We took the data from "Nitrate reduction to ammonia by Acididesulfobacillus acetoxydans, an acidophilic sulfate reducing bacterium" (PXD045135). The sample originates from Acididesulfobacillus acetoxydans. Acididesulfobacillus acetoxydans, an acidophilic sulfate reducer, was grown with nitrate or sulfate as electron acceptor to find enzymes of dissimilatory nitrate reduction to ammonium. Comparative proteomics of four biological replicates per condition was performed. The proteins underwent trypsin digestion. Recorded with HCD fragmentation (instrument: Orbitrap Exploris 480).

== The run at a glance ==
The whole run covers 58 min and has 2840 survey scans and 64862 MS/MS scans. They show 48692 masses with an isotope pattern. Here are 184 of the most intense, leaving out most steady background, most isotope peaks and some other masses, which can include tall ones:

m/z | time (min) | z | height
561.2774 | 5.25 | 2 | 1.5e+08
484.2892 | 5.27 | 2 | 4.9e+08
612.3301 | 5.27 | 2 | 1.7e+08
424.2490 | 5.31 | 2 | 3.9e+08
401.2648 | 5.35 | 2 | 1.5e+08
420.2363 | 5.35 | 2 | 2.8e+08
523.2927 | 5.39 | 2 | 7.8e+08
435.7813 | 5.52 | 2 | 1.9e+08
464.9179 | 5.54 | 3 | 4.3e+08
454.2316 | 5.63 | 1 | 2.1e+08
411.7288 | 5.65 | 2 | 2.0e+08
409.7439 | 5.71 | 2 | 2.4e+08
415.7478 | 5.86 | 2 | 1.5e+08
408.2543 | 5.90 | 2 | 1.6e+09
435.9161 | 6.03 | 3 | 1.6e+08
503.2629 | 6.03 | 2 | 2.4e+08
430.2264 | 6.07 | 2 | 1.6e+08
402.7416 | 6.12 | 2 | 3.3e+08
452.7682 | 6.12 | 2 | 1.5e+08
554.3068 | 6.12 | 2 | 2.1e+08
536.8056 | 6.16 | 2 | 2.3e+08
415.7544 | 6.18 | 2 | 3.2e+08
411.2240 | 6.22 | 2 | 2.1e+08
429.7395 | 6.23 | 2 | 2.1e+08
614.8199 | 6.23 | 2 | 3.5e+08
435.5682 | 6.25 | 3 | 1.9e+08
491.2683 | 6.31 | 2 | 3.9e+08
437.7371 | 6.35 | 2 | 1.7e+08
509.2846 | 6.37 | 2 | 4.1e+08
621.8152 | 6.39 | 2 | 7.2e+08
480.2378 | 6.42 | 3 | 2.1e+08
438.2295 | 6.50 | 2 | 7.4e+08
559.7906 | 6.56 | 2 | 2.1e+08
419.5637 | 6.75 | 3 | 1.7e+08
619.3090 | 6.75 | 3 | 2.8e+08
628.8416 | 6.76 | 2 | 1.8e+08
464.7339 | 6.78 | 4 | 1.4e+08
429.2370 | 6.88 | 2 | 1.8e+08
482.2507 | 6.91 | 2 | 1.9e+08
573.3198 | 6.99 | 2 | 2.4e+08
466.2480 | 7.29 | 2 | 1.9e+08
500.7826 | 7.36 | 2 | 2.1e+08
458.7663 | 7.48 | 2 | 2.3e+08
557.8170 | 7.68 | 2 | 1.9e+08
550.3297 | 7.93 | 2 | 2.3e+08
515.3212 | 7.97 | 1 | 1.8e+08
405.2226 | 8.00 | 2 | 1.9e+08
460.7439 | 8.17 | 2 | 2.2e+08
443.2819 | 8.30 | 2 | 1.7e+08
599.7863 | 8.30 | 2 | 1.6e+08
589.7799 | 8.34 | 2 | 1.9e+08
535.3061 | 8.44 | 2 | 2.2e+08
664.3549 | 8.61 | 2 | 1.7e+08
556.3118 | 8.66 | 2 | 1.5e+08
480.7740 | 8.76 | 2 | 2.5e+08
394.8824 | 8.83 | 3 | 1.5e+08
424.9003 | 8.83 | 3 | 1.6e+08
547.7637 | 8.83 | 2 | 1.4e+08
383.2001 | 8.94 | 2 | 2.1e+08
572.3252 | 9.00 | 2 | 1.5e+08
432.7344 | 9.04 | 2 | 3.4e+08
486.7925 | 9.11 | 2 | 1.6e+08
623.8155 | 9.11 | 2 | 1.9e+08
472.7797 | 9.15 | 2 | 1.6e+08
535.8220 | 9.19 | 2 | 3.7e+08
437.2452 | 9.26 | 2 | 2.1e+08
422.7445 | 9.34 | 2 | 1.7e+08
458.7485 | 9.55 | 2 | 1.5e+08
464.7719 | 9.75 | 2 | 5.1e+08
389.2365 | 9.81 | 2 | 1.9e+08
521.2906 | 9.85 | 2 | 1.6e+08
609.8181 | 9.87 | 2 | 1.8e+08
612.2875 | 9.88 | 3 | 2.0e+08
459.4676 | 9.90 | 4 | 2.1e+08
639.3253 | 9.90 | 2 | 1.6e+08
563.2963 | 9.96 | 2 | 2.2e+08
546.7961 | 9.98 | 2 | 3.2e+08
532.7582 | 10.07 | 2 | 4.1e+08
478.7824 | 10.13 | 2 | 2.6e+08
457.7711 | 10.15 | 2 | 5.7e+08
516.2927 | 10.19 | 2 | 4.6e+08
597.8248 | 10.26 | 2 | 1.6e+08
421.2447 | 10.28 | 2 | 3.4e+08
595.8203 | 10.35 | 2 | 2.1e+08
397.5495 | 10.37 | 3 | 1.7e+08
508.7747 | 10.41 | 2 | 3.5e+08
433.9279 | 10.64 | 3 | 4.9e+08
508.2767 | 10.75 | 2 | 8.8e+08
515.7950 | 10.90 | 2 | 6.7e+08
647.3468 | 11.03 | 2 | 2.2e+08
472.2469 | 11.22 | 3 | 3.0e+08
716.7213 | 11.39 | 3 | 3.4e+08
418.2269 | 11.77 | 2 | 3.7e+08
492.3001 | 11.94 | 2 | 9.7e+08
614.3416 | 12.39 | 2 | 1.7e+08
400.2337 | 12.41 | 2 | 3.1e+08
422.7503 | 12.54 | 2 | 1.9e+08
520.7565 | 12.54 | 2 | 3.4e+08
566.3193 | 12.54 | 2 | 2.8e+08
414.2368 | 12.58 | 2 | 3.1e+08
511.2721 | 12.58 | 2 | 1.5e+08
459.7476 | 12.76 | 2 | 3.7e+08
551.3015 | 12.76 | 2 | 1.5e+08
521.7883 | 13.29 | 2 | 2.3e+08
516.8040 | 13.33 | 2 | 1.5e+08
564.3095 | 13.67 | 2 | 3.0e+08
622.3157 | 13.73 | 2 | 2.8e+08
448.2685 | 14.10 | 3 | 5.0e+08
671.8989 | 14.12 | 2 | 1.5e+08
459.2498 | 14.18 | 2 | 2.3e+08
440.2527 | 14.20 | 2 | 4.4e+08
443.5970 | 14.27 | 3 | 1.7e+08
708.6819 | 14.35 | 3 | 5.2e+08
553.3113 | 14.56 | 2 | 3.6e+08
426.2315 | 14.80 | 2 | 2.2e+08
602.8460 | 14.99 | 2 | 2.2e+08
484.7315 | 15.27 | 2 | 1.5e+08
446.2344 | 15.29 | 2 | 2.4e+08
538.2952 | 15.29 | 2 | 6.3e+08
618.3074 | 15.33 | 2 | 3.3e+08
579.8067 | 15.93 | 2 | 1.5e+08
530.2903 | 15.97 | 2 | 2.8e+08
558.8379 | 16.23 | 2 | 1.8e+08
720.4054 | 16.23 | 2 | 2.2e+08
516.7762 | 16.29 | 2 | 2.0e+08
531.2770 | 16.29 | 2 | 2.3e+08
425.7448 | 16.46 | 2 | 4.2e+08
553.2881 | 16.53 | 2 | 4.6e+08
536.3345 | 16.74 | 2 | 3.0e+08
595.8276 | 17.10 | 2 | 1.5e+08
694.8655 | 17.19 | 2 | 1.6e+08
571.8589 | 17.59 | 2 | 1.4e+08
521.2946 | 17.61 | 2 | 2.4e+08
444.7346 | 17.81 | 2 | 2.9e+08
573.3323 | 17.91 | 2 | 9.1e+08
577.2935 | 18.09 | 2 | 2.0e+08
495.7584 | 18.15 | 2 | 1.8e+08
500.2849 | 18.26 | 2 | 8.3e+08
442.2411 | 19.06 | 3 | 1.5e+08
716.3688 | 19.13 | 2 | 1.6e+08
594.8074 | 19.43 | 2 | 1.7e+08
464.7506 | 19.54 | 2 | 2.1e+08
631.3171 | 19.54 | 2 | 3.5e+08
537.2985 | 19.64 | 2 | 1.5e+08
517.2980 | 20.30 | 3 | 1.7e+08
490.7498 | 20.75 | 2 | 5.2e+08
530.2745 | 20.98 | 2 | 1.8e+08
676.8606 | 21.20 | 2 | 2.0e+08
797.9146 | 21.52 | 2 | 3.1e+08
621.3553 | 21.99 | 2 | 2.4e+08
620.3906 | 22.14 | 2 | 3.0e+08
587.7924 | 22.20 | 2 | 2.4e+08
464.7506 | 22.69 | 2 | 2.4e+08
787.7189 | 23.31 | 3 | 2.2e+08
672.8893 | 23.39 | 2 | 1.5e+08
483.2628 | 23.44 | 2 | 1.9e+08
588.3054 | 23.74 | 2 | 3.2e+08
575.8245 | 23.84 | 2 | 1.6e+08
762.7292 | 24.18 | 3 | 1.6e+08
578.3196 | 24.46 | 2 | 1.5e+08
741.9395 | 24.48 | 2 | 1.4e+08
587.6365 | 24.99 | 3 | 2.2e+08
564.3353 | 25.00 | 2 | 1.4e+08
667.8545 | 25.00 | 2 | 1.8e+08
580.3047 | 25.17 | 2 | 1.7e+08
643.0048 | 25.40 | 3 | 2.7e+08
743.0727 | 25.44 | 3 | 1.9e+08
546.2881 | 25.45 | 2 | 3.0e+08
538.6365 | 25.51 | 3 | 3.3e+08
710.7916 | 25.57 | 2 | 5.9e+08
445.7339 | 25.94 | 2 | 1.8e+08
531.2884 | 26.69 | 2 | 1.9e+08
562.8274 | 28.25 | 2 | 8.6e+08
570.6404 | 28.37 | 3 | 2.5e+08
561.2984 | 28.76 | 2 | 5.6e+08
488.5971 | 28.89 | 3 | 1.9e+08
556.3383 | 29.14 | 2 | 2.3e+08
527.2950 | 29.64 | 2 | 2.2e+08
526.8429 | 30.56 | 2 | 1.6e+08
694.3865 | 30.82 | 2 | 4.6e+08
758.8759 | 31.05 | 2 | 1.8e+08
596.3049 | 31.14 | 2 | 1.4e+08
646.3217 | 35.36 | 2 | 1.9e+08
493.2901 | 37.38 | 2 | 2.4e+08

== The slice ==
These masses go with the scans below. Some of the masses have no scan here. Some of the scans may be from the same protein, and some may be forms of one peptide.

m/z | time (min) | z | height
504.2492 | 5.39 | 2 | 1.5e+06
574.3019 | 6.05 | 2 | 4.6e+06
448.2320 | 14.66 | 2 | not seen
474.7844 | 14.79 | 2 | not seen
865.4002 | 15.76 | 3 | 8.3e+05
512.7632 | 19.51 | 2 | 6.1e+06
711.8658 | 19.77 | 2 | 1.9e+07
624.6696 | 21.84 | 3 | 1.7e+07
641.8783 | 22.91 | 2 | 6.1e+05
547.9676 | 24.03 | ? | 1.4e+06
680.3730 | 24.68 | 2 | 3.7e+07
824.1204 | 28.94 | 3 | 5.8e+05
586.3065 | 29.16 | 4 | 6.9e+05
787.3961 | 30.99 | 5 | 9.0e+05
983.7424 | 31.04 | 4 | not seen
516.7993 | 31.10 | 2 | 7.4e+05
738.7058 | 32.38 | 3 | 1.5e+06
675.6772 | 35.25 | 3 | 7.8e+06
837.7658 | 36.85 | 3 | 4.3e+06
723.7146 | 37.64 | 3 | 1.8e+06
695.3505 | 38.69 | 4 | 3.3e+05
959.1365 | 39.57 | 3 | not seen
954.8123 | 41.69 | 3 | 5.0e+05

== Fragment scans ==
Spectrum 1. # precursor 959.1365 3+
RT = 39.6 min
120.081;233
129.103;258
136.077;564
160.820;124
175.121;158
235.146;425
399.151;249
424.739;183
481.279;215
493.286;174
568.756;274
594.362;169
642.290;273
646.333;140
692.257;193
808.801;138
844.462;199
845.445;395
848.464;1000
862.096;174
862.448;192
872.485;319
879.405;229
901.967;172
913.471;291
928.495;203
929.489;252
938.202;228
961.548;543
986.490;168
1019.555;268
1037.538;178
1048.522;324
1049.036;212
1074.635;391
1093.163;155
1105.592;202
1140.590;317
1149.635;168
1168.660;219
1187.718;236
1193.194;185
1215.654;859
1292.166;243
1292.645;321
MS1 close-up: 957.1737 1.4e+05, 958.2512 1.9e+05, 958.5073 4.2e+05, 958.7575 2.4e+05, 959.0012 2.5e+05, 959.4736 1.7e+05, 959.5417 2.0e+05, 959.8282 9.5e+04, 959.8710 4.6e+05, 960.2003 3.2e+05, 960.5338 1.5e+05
Peptide candidates: none found
Part of the spectrum fits: TDGAM(+15.99)AEFVKVPVTNLLLLPDKVSFR [z=3] - b7 692.257, y7 848.464, y8 961.548, y9 1074.635, y10 1187.718

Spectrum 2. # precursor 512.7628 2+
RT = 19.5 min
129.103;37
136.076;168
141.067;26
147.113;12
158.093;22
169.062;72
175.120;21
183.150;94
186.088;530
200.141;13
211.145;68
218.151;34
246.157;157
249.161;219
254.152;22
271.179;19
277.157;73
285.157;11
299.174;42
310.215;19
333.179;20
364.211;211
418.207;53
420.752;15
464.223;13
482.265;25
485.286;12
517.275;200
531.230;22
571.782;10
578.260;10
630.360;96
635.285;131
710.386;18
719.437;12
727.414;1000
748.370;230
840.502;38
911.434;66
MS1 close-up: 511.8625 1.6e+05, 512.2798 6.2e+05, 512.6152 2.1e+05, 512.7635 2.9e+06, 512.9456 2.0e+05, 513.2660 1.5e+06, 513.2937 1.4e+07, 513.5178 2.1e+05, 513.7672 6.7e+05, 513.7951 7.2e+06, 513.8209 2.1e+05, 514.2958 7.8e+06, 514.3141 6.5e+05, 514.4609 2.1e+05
Peptide candidates: {"LYLGNMDAK": "99%"}
Fragment matches:
- y7, 748.370
- a2, 249.161
- immonium Y, 136.076
- y6, 635.285
- b2, 277.157
- y8, 911.434
- y1-H2O, 129.103
- y2, 218.151
- y3, 333.179
- y4, 464.223
- y2-H2O, 200.141
- y1, 147.113
- internal LGN, 285.157
- y5, 578.260
Likely also present: ANIPIVGDAR [z=2] - y1 175.120, b2 186.088, y2 246.157, b3 299.174, y4 418.207, y5 517.275, y6 630.360, y7 727.414, y8 840.502

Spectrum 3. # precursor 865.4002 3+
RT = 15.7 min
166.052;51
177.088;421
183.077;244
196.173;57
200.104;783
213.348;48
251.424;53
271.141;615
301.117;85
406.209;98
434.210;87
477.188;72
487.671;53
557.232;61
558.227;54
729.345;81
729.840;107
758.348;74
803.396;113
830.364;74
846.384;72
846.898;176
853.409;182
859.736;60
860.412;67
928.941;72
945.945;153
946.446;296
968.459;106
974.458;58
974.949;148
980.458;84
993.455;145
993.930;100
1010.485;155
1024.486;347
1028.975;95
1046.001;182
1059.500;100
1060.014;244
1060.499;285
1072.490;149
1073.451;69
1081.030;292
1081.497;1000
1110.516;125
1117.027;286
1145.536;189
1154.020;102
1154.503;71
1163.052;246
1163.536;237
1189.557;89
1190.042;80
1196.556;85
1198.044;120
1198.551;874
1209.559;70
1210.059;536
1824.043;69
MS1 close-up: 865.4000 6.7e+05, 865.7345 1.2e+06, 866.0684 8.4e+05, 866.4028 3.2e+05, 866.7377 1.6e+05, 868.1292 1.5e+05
Peptide candidates: {"AQAYPEGSADRRLSSDADGVANGESA": "90%"}
Fragment matches:
- b2, 200.104
- b3, 271.141
- y2, 177.088
- b18++ isotope, 946.446
- b2-NH3, 183.077
- b18++, 945.945
- y22-NH3++, 1072.490
- y24++, 1198.044
- y23-NH3++, 1154.020
- b21++, 1059.500
- a4, 406.209
- y24-NH3++, 1189.557
- b4, 434.210
- internal NGE, 301.117
- y5, 477.188
- b24++, 1209.559
- y17++, 860.412
- precursor-NH3+++, 859.736
- b19++, 974.458

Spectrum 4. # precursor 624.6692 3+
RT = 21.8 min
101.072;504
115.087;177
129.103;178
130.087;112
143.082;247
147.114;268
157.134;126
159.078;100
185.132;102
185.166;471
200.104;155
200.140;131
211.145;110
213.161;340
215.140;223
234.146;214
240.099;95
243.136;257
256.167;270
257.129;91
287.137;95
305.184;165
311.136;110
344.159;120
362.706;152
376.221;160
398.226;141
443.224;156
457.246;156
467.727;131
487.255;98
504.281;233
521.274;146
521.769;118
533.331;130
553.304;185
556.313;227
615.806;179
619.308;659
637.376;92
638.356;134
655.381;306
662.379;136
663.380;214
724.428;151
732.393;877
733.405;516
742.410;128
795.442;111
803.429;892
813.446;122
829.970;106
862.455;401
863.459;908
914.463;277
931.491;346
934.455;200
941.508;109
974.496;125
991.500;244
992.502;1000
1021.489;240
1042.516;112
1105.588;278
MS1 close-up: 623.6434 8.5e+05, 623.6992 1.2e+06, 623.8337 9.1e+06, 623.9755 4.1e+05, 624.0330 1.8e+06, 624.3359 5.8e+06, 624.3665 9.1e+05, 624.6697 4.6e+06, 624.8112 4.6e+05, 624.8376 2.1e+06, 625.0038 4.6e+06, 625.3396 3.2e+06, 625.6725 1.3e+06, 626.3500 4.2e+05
Peptide candidates: {"VLTQNVSAQQALDQAASK": "99%"}
Fragment matches:
- y8, 803.429
- y7, 732.393
- y6, 619.308
- immonium Q, 101.072
- a2, 185.166
- y9, 931.491
- b2, 213.161
- b6, 655.381
- y9-NH3, 914.463
- y1, 147.114
- y5, 504.281
- b5, 556.313
- internal LT, 215.140
- y2, 234.146
- y1-H2O, 129.103
- y3, 305.184
- y4, 376.221
- y9-H2O++, 457.246
- internal TQNV, 443.224
- internal AQ, 200.104
- y10-H2O++, 521.274
- b6-NH3, 638.356
- b7, 742.410
- b8, 813.446
- internal TQN, 344.159
- y10-NH3++, 521.769
- y1-NH3, 130.087
- y10-NH3, 1042.516
- b8-H2O, 795.442
- b9, 941.508
- internal SA, 159.078
- y5-NH3, 487.255
- internal SAQ, 287.137
- b6-H2O, 637.376
Likely also present: AALEEAESSLVK [z=2] - b2 143.082, b3 256.167, y5 533.331, y6 662.379, y8 862.455, y9 991.500

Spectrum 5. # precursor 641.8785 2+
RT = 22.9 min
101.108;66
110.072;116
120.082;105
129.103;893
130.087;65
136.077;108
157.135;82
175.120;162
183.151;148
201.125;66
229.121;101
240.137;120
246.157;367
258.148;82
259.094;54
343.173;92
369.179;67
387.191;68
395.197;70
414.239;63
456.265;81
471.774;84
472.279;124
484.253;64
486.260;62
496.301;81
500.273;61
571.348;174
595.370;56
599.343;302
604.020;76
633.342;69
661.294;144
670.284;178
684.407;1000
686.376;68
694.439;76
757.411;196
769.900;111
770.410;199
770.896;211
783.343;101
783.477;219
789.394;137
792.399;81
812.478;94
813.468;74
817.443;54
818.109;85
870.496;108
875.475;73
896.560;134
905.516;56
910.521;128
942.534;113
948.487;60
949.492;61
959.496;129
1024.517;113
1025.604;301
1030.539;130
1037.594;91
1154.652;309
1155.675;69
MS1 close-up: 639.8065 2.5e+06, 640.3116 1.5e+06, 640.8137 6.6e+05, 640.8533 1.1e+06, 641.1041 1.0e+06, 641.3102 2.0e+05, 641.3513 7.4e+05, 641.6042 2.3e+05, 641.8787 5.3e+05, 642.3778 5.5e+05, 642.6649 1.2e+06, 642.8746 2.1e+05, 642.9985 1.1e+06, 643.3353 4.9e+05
Peptide candidates: {"KEEIVPILDAR": "99%"}
Fragment matches:
- y6, 684.407
- y2, 246.157
- y10, 1154.652
- b5, 599.343
- y9, 1025.604
- y7, 783.477
- a5, 571.348
- y1, 175.120
- y8, 896.560
- a4, 472.279
- b2-H2O, 240.137
- y3-H2O, 343.173
- b9, 1037.594
- b2, 258.148
- y4-H2O, 456.265
- b3, 387.191
- b3-H2O, 369.179
- a1, 101.108
- b4, 500.273
Likely also present: IDASKLELTEKVVHIAR [z=3] - b2 229.121, y4 496.301, y5 595.370, y6 694.439, b7 757.411, b8 870.496

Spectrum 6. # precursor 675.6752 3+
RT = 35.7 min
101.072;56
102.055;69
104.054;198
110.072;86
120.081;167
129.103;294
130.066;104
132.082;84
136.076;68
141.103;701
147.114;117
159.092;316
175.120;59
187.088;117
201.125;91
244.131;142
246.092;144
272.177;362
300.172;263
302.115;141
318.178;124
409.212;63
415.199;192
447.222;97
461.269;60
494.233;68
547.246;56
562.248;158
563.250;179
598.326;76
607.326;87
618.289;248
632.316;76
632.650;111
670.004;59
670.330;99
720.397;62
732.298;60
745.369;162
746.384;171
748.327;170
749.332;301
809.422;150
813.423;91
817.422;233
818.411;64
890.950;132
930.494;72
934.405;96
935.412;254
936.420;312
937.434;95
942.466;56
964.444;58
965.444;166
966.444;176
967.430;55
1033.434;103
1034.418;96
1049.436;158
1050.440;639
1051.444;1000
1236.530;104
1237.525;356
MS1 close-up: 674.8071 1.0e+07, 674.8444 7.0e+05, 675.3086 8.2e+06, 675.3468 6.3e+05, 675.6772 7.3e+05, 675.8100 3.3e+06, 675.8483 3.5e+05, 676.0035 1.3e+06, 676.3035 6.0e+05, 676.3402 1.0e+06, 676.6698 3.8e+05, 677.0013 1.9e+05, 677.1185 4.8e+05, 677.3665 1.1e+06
Peptide candidates: {"GALDHLISEFESQHSNIK": "90%"}
Fragment matches:
- y1-H2O, 129.103
- immonium F, 120.081
- y1, 147.114
- y7, 813.423
- b6, 607.326
- immonium H, 110.072
- y5, 598.326
- immonium E, 102.055
- b5, 494.233
- b7, 720.397
- y4, 461.269
- precursor-NH3+++, 670.004
- a2, 101.072
- y8, 942.466
Likely also present: IWDWWDENGK [z=2] - b2 300.172, y3 318.178, b3 415.199, y4 447.222, y5 562.248, y6 748.327, y7 934.405, y8 1049.436

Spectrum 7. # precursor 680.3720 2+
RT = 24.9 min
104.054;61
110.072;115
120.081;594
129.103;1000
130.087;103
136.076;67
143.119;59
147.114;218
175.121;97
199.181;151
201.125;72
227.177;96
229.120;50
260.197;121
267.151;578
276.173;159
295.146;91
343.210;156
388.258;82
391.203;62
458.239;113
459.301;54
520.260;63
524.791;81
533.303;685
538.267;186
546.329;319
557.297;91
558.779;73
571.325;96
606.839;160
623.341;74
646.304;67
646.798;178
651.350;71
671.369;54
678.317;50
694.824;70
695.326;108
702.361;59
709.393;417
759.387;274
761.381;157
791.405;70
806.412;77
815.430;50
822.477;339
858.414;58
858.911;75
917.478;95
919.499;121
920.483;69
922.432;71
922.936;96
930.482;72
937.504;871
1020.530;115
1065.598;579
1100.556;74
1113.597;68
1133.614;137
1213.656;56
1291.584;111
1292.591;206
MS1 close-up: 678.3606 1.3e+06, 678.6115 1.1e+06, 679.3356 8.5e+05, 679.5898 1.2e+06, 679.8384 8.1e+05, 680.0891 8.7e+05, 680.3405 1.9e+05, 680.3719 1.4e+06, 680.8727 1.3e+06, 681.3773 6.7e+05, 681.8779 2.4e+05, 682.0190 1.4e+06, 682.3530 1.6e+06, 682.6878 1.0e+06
Peptide candidates: {"FFKDLYSAGALK": "99%"}
Fragment matches:
- y1-H2O, 129.103
- y9, 937.504
- y10++, 533.303
- immonium F, 120.081
- y10, 1065.598
- a2, 267.151
- y7, 709.393
- y8, 822.477
- y6, 546.329
- y1, 147.114
- b4, 538.267
- y11++, 606.839
- internal FK, 276.173
- y2, 260.197
- y9-H2O, 919.499
- y1-NH3, 130.087
- b2, 295.146
- y4, 388.258
- y10-NH3++, 524.791
- b10, 1100.556
- internal DL-CO, 201.125
- b5, 651.350
- y9-NH3, 920.483
- immonium Y, 136.076
- b4-H2O, 520.260
- internal FKD, 391.203
- precursor-H2O++, 671.369
- internal DL, 229.120
Likely also present: TRIHDTEHWDPPATGAGIGMIDAPR [z=4] - y1 175.121, y3 343.210, y4 458.239, y5 571.325, y6 702.361, y7 759.387, b10 1291.584

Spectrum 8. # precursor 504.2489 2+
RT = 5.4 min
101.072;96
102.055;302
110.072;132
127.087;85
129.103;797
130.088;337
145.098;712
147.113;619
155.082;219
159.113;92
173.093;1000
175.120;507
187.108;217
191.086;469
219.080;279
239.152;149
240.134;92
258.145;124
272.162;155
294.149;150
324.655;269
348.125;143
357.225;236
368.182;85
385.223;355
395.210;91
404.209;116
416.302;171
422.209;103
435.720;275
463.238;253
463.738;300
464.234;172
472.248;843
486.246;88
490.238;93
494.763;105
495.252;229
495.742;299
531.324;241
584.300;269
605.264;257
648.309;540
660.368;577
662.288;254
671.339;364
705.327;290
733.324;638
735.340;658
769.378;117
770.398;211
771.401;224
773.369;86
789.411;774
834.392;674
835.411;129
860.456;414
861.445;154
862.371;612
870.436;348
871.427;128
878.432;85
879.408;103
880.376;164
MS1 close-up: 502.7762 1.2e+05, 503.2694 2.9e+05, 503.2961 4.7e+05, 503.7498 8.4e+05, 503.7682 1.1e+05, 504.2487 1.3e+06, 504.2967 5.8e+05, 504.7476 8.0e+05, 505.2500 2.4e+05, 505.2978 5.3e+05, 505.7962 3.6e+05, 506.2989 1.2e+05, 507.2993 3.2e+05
Peptide candidates: {"M(+15.99)AEEDLKR": "99%"}
Fragment matches:
- precursor-CH4SO++, 472.248
- y6, 789.411
- y5, 660.368
- y1, 175.120
- a2, 191.086
- y7, 860.456
- immonium E, 102.055
- b2, 219.080
- y4, 531.324
- y6-H2O, 771.401
- b2-CH4SO, 155.082
- y3, 416.302
- b3, 348.125
- b7-CH4SO, 769.378
- y7-NH3++, 422.209
- y6++, 395.210

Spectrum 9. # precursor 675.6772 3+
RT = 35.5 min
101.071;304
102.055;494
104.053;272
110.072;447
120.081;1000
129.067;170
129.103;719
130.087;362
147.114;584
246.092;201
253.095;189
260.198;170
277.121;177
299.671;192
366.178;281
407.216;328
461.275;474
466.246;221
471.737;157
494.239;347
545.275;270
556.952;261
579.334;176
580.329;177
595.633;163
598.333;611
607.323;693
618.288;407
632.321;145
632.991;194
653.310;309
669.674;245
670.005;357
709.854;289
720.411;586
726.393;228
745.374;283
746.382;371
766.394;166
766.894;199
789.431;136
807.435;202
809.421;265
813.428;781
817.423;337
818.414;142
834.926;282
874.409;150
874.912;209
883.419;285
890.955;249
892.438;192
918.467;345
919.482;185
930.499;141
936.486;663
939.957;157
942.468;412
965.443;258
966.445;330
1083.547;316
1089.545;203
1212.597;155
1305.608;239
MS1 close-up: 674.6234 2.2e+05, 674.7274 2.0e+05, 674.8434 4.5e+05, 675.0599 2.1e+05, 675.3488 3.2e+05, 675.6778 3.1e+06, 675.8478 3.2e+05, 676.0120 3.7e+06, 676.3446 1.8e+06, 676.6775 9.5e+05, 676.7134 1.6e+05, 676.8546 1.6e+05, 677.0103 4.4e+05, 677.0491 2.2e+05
Same precursor as scan 6 and at about the same time. Shared peaks include scan 6's b5, b6, b7, y1, y4, y5, y7 and y8.
Peptide candidates: {"GALDHLISEFESQHSNIK": "99%"}
Fragment matches:
- immonium F, 120.081
- y7, 813.428
- y1-H2O, 129.103
- b6, 607.323
- b9, 936.486
- y5, 598.333
- b7, 720.411
- y1, 147.114
- immonium E, 102.055
- y4, 461.275
- immonium H, 110.072
- y8, 942.468
- y1-NH3, 130.087
- precursor-NH3+++, 670.005
- b5, 494.239
- b9-H2O, 918.467
- y7++, 407.216
- b10, 1083.547
- y11++, 653.310
- a2, 101.071
- y12++, 709.854
- b16++, 883.419
- y14++, 834.926
- internal LDH, 366.178
- y9++, 545.275
- precursor-H2O+++, 669.674
- y11, 1305.608
- y6, 726.393
- a5, 466.246
- b16-NH3++, 874.912
- y9, 1089.545
- b8, 807.435
- y13++ isotope, 766.894
- y16+++, 632.991
- y5++, 299.671
- y15++, 892.438
- internal DH, 253.095
- internal EF, 277.121
- y5-H2O, 580.329
- b2, 129.067
- y2, 260.198
- y13++, 766.394
- y8++, 471.737
- b17++, 939.957
- b11, 1212.597
- b16-H2O++, 874.409
- b8-H2O, 789.431
Likely also present: MNYKDIAEMLAKAENER [z=3] - b2 246.092, y5 618.288, y6 746.382, y7 817.423, b8 965.443

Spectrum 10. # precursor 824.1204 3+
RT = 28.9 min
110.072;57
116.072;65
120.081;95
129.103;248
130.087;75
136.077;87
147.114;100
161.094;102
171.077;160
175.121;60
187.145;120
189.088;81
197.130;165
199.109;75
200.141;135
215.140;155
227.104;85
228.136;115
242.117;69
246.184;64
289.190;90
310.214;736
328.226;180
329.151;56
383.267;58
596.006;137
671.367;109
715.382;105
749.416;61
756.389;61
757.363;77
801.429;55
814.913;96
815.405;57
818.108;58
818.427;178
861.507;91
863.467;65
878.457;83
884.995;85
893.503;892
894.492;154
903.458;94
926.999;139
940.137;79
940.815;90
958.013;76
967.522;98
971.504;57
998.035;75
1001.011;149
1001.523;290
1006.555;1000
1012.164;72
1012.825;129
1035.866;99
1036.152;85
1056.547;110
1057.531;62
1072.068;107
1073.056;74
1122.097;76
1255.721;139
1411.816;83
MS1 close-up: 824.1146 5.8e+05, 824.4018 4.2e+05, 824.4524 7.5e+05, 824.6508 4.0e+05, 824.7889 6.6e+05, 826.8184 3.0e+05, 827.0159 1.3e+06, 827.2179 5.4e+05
Peptide candidates: {"ITLMPEPNYGVLQQKEVAAVAAK": "90%"}
Fragment matches:
- y19++, 1006.555
- y17++, 893.503
- b3-H2O, 310.214
- y1-H2O, 129.103
- b3, 328.226
- b2-H2O, 197.130
- b2, 215.140
- y12, 1255.721
- y2-H2O, 200.141
- a2, 187.145
- y20++, 1072.068
- y1, 147.114
- y3, 289.190
- immonium Y, 136.077
- internal PE, 227.104
- y17-NH3++, 884.995
- b8-H2O, 878.457
- y14, 1411.816
- y18++, 958.013
- internal PE-CO, 199.109
- y1-NH3, 130.087
- b18-NH3++, 998.035
- precursor-H2O+++, 818.108

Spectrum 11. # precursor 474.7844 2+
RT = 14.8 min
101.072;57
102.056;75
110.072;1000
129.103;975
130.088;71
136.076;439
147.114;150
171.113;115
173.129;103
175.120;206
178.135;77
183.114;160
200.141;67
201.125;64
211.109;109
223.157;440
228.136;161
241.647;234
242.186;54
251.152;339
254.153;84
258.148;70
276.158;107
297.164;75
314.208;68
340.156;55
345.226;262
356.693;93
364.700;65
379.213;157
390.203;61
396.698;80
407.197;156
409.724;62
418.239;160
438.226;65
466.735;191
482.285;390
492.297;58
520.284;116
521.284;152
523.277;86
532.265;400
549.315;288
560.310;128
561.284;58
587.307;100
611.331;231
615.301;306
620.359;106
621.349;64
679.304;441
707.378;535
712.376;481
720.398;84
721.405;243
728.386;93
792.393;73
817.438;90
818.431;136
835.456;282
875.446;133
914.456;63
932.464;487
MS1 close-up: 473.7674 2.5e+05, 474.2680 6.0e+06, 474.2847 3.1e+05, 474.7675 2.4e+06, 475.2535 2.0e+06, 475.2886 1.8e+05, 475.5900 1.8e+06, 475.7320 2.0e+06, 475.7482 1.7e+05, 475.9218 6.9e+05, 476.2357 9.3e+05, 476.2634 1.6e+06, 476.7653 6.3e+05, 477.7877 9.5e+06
Peptide candidates: {"IKFGLQDK": "90%"}
Fragment matches:
- y1-H2O, 129.103
- y6, 707.378
- y7, 835.456
- y7++, 418.239
- y1, 147.114
- y7-NH3, 818.431
- y5, 560.310
- y1-NH3, 130.088
- y7-NH3++, 409.724
- y3, 390.203
- immonium Q, 101.072
- b2, 242.186
Likely also present: HLGAIGYTEHGLR [z=3] - y1 175.120, b2 251.152, y3 345.226, b4 379.213, y4 482.285, b5 492.297, b6 549.315, y5 611.331, b7 712.376, y7 875.446, y8 932.464

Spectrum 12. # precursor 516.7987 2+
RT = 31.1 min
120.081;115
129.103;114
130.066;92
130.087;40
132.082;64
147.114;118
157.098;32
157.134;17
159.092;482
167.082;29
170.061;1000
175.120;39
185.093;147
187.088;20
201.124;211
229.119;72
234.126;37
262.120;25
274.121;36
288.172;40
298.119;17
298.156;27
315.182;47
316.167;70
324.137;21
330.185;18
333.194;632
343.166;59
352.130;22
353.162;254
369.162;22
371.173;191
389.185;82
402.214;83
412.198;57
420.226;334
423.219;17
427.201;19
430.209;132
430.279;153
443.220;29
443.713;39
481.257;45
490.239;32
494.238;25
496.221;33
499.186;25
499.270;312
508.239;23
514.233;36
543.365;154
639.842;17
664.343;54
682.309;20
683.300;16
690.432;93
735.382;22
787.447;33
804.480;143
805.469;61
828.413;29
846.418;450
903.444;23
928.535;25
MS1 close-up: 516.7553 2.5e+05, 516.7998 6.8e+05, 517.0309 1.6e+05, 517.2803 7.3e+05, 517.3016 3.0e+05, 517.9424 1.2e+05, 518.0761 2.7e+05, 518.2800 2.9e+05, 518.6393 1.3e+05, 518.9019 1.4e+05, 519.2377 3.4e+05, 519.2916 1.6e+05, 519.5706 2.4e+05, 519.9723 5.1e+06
Peptide candidates: {"DLNFIGVVR": "99%"}
Fragment matches:
- a2, 201.124
- y5, 543.365
- y4, 430.279
- y7, 804.480
- immonium F, 120.081
- y6, 690.432
- b2, 229.119
- b3, 343.166
- y1, 175.120
- y7-NH3, 787.447
- b4, 490.239

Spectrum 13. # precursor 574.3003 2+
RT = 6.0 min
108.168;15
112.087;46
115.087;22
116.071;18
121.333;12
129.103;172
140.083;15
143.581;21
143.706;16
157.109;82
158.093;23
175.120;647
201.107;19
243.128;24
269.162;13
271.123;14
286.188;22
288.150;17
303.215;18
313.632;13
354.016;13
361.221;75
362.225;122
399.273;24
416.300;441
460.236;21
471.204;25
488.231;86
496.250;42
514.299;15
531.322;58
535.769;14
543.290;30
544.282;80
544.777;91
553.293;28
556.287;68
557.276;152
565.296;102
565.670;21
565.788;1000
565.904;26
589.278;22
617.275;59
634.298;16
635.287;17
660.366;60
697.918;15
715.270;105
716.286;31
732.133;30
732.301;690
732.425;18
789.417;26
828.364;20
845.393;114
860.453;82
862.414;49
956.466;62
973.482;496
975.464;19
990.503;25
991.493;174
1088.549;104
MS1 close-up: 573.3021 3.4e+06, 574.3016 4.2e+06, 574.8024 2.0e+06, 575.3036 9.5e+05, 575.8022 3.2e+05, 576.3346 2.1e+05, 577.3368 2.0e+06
Against scan 8, the neutral mass is about 140.10 Da heavier. Recurring here: that scan's y1, y3, y5, y6 and y7. Shifted by that mass: that scan's b3 to 488.231 (b4 here).
Peptide candidates: {"RMAEEDLKR": "99%"}
Fragment matches:
- precursor-NH3++, 565.788
- b6, 732.301
- y1, 175.120
- b8, 973.482
- y3, 416.300
- y8, 991.493
- b7, 845.393
- b6-NH3, 715.270
- precursor-H2O++, 565.296
- b4, 488.231
- y7, 860.453
- y1-H2O, 157.109
- y5, 660.366
- b5, 617.275
- immonium R-NH3, 112.087
- y8++, 496.250
- y6, 789.417
- b4-NH3, 471.204
- y3-NH3, 399.273
- y1-NH3, 158.093
- y2-NH3, 286.188
- a5, 589.278
- a4, 460.236
- b7-NH3, 828.364
- y2, 303.215
- b2, 288.150
- y4-NH3, 514.299
- b2-NH3, 271.123

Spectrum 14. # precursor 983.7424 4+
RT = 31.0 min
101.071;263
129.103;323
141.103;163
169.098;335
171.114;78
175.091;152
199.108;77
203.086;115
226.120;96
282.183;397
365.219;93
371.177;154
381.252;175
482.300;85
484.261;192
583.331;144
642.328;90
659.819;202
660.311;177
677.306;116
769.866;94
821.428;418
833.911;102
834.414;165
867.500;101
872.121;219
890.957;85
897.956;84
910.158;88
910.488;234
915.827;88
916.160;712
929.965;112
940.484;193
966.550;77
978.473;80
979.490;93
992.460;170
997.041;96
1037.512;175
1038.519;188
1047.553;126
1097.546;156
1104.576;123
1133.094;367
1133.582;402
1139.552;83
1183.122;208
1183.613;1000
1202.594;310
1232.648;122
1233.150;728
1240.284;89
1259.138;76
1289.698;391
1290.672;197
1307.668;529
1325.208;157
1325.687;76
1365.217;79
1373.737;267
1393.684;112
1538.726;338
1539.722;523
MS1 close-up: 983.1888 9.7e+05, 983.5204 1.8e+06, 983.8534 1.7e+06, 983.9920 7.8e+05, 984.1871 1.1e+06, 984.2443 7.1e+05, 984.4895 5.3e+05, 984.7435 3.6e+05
Peptide candidates: {"TPQPAFPAQHQDPPGLESLMNPRPLFEDPGYRGSGK": "60%", "anything else": "40%"}
Fragment matches:
- y24++, 1307.668
- y8, 821.428
- y1-H2O, 129.103
- y33+++, 1202.594
- immonium Q, 101.071
- y24+++, 872.121
- b12++, 659.819
- y30+++, 1097.546
- precursor-NH3++++, 979.490
- b6, 642.328
- a2, 171.114
- b2, 199.108
- y23++, 1259.138
Likely also present: MAPALVTGNTIVLKPSSETPNNAFEFAK [z=3] - b2 203.086, y3 365.219, b4 371.177, b5 484.261, b6 583.331, y9 1037.512, y14 1538.726

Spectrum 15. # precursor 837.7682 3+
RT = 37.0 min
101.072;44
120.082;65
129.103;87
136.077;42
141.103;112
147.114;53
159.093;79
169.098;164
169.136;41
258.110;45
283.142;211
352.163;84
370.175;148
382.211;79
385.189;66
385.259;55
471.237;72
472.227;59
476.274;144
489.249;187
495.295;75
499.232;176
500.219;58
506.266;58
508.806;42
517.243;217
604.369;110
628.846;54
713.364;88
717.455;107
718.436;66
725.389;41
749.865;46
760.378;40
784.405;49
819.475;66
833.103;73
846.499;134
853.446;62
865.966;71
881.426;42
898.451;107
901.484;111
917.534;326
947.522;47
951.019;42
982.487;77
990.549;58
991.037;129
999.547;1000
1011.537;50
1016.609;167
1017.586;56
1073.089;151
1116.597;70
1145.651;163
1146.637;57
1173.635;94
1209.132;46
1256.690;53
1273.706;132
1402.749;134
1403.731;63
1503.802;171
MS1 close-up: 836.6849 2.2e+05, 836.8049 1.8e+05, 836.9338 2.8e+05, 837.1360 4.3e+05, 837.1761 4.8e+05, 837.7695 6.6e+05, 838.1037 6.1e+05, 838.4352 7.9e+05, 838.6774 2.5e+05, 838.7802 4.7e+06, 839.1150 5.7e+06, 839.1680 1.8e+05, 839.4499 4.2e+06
Peptide candidates: {"FLTEPQQTAYWAQQTGYLPIR": "90%"}
Fragment matches:
- y15++, 898.451
- immonium W, 159.093
- y7, 819.475
- y6, 718.436
- immonium F, 120.082
- y10, 1146.637
- y3, 385.259
- y8, 947.522
- immonium Q, 101.072
- immonium Y, 136.077

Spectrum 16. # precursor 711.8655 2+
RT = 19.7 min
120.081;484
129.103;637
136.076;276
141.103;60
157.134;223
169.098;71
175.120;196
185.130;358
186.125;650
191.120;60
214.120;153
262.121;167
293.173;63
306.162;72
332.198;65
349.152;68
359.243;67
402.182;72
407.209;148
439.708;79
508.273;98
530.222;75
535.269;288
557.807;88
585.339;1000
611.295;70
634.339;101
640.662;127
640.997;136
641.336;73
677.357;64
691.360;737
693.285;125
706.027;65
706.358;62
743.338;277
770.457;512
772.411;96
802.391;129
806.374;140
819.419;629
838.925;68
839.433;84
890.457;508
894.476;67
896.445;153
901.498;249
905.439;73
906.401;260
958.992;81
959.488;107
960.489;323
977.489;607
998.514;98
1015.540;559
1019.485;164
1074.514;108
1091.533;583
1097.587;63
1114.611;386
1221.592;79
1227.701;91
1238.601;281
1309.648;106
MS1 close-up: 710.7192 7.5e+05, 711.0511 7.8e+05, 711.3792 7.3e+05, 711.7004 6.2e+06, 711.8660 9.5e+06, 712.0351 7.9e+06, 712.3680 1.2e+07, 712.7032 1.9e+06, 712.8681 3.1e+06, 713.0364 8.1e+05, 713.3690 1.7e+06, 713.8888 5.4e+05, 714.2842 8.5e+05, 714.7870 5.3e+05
Peptide candidates: {"IAFNSAQGVQTMR": "99%"}
Fragment matches:
- y6, 691.360
- y7, 819.419
- y9, 977.489
- y10, 1091.533
- y8, 890.457
- immonium F, 120.081
- b2, 185.130
- y4, 535.269
- y11, 1238.601
- a2, 157.134
- y1, 175.120
- internal FN, 262.121
- y3, 407.209
- y7-NH3, 802.391
- y10-NH3, 1074.514
- y12, 1309.648
- y5, 634.339
- b10-H2O, 998.514
- y2, 306.162
- y11-NH3++, 611.295
- internal FNS, 349.152
- b3, 332.198
Likely also present: NVKDGNDYIVNMGKPEIAR [z=3] - b2 214.120, y3 359.243, y5 585.339, b7 743.338, y7 770.457, y8 901.498, b8 906.401, y9 1015.540, b9 1019.485, y10 1114.611, y11 1227.701

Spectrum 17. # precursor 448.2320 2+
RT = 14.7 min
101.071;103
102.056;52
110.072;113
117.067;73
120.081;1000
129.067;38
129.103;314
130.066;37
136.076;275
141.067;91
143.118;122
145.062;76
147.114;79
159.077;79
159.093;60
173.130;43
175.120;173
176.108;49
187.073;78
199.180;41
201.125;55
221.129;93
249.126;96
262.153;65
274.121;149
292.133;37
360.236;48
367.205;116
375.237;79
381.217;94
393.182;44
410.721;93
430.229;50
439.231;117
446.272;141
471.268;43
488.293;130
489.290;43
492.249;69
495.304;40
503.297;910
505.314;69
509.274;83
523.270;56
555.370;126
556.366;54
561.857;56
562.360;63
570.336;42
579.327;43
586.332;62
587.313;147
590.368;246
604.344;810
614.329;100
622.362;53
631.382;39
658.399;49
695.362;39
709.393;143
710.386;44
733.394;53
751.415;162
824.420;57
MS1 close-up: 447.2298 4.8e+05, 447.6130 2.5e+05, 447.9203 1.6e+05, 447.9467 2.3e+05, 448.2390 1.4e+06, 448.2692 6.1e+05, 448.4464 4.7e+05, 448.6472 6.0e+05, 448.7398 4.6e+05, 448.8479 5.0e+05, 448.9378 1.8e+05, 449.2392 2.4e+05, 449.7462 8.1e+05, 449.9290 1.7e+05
Peptide candidates: {"ADSLQYAK": "90%"}
Fragment matches:
- y1-H2O, 129.103
- immonium Y, 136.076
- y6, 709.393
- precursor-H2O++, 439.231
- immonium Q, 101.071
- y3, 381.217
- y4, 509.274
- y1, 147.114
- a2, 159.077
- b2, 187.073
- y4-NH3, 492.249
- y7, 824.420
- y2-NH3, 201.125
- y5, 622.362

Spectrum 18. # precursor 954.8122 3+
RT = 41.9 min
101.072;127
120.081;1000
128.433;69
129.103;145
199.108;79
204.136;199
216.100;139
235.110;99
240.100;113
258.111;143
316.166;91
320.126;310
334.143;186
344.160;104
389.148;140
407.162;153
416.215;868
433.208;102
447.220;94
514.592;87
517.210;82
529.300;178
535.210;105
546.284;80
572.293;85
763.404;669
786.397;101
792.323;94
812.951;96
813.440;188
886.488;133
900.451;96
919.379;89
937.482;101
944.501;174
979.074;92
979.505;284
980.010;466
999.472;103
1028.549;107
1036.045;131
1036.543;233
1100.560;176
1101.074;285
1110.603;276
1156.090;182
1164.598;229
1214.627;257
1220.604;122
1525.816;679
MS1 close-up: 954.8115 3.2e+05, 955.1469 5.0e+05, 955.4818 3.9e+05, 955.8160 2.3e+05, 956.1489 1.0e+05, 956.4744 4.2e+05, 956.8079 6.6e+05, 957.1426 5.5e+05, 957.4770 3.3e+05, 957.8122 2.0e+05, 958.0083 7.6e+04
Peptide candidates: {"DGFSQQEIADFVPTIWKDQQLPDGK": "99%"}
Fragment matches:
- immonium F, 120.081
- y4, 416.215
- y13, 1525.816
- y13++, 763.404
- y17++ isotope, 980.010
- b3, 320.126
- y17++, 979.505
- y10, 1214.627
- y18++ isotope, 1036.543
- y20++, 1164.598
- y2, 204.136
- internal ADF, 334.143
- y20-NH3++, 1156.090
- y5, 529.300
- y19++, 1100.560
- b4, 407.162
- y1-H2O, 129.103
- internal QE, 258.111
- b4-H2O, 389.148
- internal SQ, 216.100
- y15++, 886.488
- y18++, 1036.045
- immonium Q, 101.072
- internal QE-H2O, 240.100
- y9, 1028.549
- b5, 535.210
- internal SQQ, 344.160
- internal ADFV, 433.208
- internal FS, 235.110
- y8, 900.451
- y14++, 812.951
- b7, 792.323
- b5-H2O, 517.210
- internal PT, 199.108

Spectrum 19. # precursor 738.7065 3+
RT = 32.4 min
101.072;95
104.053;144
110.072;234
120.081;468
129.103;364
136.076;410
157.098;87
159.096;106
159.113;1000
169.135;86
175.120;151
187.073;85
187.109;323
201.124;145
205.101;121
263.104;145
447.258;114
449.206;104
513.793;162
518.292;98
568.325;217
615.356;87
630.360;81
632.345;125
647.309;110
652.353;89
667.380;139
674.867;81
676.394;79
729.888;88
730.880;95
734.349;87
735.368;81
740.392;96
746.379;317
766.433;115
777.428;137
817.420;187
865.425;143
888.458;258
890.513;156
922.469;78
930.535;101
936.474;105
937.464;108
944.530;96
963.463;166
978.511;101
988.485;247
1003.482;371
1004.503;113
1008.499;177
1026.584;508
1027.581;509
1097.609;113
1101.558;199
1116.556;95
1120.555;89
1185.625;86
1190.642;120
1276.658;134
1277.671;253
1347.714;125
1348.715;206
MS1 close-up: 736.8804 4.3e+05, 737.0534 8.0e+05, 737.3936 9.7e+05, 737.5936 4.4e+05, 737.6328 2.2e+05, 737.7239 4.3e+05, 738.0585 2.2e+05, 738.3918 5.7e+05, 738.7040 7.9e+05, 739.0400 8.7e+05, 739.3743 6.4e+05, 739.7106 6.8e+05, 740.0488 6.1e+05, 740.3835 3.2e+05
Peptide candidates: {"SVFDMSTVASYPYVVHAVNK": "90%"}
Fragment matches:
- a2, 159.113
- y9 isotope, 1027.581
- y9, 1026.584
- immonium F, 120.081
- immonium Y, 136.076
- y1-H2O, 129.103
- b2, 187.109
- immonium H, 110.072
- y5, 568.325
- y12 isotope, 1348.715
- y9++, 513.793
- immonium M, 104.053
- y12, 1347.714
- b4, 449.206
Likely also present: SLSGGWLTYAPVAR [z=2] - y1 175.120, b2 201.124, y7 777.428, y8 890.513, y11 1190.642, y12 1277.671

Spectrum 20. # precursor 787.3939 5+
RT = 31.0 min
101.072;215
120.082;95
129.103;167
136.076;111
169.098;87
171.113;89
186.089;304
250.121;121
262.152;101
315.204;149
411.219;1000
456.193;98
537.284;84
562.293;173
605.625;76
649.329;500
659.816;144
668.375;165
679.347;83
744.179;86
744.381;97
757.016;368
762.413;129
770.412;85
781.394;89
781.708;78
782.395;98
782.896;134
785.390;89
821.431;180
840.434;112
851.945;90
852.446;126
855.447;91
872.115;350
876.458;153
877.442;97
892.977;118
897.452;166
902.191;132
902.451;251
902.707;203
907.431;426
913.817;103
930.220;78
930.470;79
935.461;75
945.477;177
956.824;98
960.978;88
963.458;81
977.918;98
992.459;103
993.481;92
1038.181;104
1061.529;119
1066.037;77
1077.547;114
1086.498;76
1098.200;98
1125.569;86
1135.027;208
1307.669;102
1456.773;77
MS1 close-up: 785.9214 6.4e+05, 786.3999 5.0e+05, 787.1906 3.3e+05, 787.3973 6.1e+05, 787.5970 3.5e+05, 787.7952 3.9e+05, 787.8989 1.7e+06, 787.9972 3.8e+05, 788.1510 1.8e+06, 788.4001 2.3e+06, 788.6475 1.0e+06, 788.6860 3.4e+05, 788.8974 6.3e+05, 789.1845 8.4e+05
Peptide candidates: {"TPQPAFPAQHQDPPGLESLMNPRPLFEDPGYRGSGK at M+1": "60%", "anything else": "40%"}
Fragment matches:
- y8++, 411.219
- y24+++, 872.115
- immonium Q, 101.072
- y8, 821.431
- y1-H2O, 129.103
- b12++, 659.816
- immonium Y, 136.076
- y24++, 1307.669
- immonium F, 120.082
- y14-NH3++, 781.394
- a2, 171.113
- b15++, 785.390
- y17++, 960.978
- y20++, 1125.569

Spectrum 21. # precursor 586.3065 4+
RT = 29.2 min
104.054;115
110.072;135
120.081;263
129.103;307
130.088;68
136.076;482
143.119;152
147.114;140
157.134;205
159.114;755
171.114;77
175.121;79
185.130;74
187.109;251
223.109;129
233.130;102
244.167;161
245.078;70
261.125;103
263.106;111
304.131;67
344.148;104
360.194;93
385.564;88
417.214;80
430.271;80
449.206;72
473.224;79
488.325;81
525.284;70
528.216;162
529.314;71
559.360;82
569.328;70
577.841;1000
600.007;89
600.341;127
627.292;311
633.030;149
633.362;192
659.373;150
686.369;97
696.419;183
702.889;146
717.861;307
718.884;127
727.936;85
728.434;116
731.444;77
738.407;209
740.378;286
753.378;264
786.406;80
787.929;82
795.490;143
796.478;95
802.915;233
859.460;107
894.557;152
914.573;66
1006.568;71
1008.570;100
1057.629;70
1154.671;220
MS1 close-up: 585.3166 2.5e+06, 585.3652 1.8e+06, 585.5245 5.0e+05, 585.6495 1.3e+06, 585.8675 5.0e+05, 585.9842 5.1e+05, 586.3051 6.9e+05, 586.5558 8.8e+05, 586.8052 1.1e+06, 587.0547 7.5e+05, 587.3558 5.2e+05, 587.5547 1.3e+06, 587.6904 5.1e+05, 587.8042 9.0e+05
Relative to scan 19, this peptide measures about 128.10 Da heavier. Shared peaks include scan 19's b2 and b4. Shifted by that mass, divided by the ion's charge: that scan's y5 to 696.419 (y6 here), y9 to 1154.671 (y10 here), y9++ to 577.841 (y10++ here).
Peptide candidates: {"SVFDMSTVASYPYVVHAVNKK": "99%"}
Fragment matches:
- y10++, 577.841
- a2, 159.114
- immonium Y, 136.076
- y1-H2O, 129.103
- immonium F, 120.081
- b2, 187.109
- y10, 1154.671
- y13++, 738.407
- y6, 696.419
- y8, 894.557
- internal VA-CO, 143.119
- y11++, 659.373
- y12++, 702.889
- y7, 795.490
- y1, 147.114
- immonium H, 110.072
- immonium M, 104.054
- internal FD, 263.106
- internal YP, 261.125
- internal YP-CO, 233.130
- internal PYV, 360.194
- y10+++, 385.564
- y5, 559.360
- y4, 488.325
- internal VA, 171.114
- b4, 449.206
- y9++, 529.314
- y9, 1057.629
- y10-NH3++, 569.328
- y1-NH3, 130.088

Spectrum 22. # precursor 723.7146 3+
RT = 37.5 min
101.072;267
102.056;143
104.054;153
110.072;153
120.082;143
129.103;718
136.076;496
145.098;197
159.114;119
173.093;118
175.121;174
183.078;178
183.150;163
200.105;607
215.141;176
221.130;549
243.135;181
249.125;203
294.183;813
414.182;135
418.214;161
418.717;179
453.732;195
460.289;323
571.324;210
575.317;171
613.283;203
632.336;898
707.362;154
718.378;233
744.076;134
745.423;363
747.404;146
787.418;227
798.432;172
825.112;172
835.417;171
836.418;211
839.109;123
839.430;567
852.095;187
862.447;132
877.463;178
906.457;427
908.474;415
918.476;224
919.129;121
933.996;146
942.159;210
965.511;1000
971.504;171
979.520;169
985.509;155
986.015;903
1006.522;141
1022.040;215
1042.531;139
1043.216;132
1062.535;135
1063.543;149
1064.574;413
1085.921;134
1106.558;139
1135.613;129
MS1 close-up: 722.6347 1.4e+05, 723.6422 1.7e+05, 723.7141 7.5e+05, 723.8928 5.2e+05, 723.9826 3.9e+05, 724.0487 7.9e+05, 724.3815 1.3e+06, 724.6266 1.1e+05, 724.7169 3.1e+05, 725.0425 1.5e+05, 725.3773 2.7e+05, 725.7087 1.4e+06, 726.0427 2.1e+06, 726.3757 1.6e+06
Peptide candidates: {"AQPPVPGMQQAVGYIGDAITR": "99%"}
Fragment matches:
- y9, 965.511
- y6, 632.336
- internal PPV, 294.183
- b2, 200.105
- immonium Y, 136.076
- b9, 906.457
- y8, 908.474
- y10, 1064.574
- y7, 745.423
- y4, 460.289
- immonium Q, 101.072
- internal PGMQQA, 613.283
- b2-NH3, 183.078
- y1, 175.121
- y5, 575.317
- y19++, 985.509
- immonium M, 104.054
- internal PGMQ, 414.182
- y11, 1135.613

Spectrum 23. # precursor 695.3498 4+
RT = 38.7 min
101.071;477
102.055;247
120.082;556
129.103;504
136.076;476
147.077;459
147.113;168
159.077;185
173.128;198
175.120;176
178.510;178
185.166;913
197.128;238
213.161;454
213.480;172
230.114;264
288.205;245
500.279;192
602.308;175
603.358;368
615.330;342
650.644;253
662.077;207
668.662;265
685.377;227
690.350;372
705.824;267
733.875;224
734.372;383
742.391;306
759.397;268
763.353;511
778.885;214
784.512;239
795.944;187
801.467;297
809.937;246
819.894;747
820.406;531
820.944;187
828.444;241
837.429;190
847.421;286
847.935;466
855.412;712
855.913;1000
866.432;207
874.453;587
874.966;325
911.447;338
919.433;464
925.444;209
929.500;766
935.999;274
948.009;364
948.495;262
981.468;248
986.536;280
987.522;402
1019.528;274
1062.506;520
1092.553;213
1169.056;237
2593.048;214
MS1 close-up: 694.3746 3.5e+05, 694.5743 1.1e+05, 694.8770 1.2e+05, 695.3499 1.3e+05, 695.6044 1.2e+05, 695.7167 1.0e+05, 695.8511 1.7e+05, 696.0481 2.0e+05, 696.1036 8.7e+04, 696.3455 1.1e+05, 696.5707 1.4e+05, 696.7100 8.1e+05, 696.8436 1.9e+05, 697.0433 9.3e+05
Peptide candidates: {"VLTQNVSAQQALDQAASKAQQALASAQ, carrying a calcium ion in place of two protons (+37.947 Da) at an undetermined site": "40%", "anything else": "60%"}
Fragment matches:
- y17++ isotope, 855.913
- a2, 185.166
- y16++, 819.894
- y17++, 855.412
- y21++, 1062.506
- y15++, 763.353
- immonium Q, 101.071
- y18++, 919.433
- y1, 147.077
- b2, 213.161
- internal AAS, 230.114
- y23++, 1169.056

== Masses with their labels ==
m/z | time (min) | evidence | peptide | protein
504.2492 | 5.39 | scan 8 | M(+15.99)AEEDLKR | gmd
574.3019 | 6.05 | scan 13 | RMAEEDLKR | gmd
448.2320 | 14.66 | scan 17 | ADSLQYAK | Bacterial extracellular solute-binding protein (A0A8S0W5J7)
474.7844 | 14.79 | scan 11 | IKFGLQDK | gmd
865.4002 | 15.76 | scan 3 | AQAYPEGSADRRLSSDADGVANGESA | gmd
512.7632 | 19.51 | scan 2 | LYLGNMDAK | gmd
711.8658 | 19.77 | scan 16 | IAFNSAQGVQTMR | Bacterial extracellular solute-binding protein (A0A8S0W5J7)
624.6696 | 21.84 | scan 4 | VLTQNVSAQQALDQAASK | Bacterial extracellular solute-binding protein (A0A8S0W5J7)
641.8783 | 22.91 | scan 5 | KEEIVPILDAR | 1-acylglycerophosphocholine O-acyltransferase (A0A8S0XB35)
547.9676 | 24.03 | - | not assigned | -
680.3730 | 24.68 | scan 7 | FFKDLYSAGALK | Bacterial extracellular solute-binding protein (A0A8S0W5J7)
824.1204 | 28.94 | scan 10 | ITLMPEPNYGVLQQKEVAAVAAK | Bacterial extracellular solute-binding protein (A0A8S0W5J7)
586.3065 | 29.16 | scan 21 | SVFDMSTVASYPYVVHAVNKK | Bacterial extracellular solute-binding protein (A0A8S0W5J7)
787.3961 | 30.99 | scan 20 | TPQPAFPAQHQDPPGLESLMNPRPLFEDPGYRGSGK at M+1 (uncertain) | General stress protein 39 (A0A8S0XBU5), if the peptide is right
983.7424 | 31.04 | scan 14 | TPQPAFPAQHQDPPGLESLMNPRPLFEDPGYRGSGK (uncertain) | General stress protein 39 (A0A8S0XBU5), if the peptide is right
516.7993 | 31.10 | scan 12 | DLNFIGVVR | 1-acylglycerophosphocholine O-acyltransferase (A0A8S0XB35)
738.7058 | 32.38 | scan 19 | SVFDMSTVASYPYVVHAVNK | Bacterial extracellular solute-binding protein (A0A8S0W5J7)
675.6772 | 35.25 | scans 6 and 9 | GALDHLISEFESQHSNIK | Bacterial extracellular solute-binding protein (A0A8S0W5J7)
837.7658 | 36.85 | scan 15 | FLTEPQQTAYWAQQTGYLPIR | Bacterial extracellular solute-binding protein (A0A8S0W5J7)
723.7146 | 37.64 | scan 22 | AQPPVPGMQQAVGYIGDAITR | Bacterial extracellular solute-binding protein (A0A8S0W5J7)
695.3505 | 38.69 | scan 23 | VLTQNVSAQQALDQAASKAQQALASAQ + a calcium ion in place of two protons (+37.947 Da) (site open) (only a guess) | Bacterial extracellular solute-binding protein (A0A8S0W5J7), if the peptide is right
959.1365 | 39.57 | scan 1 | not assigned | -
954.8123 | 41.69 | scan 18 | DGFSQQEIADFVPTIWKDQQLPDGK | Bacterial extracellular solute-binding protein (A0A8S0W5J7)

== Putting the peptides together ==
- Scans 2, 3, 8, 11 and 13: 5 peptides of GDP-mannose 4,6-dehydratase (gmd, A0A8S0WKS7). These scans cover residues 198-214, 325-333 and 367-392 of its 392 residues.
- Scans 4, 6, 7, 9, 10, 15, 16, 17, 18, 19, 21 and 22: 11 peptides of Bacterial extracellular solute-binding protein (DEACI_4041, A0A8S0W5J7). These scans cover residues 56-96, 129-153, 238-262, 278-298, 342-362 and 383-429 of its 438 residues. Scan 23 may belong here too.
- Scans 5 and 12: 2 peptides of 1-acylglycerophosphocholine O-acyltransferase (DEACI_0621, A0A8S0XB35). These scans cover residues 56-64 and 107-117 of its 247 residues.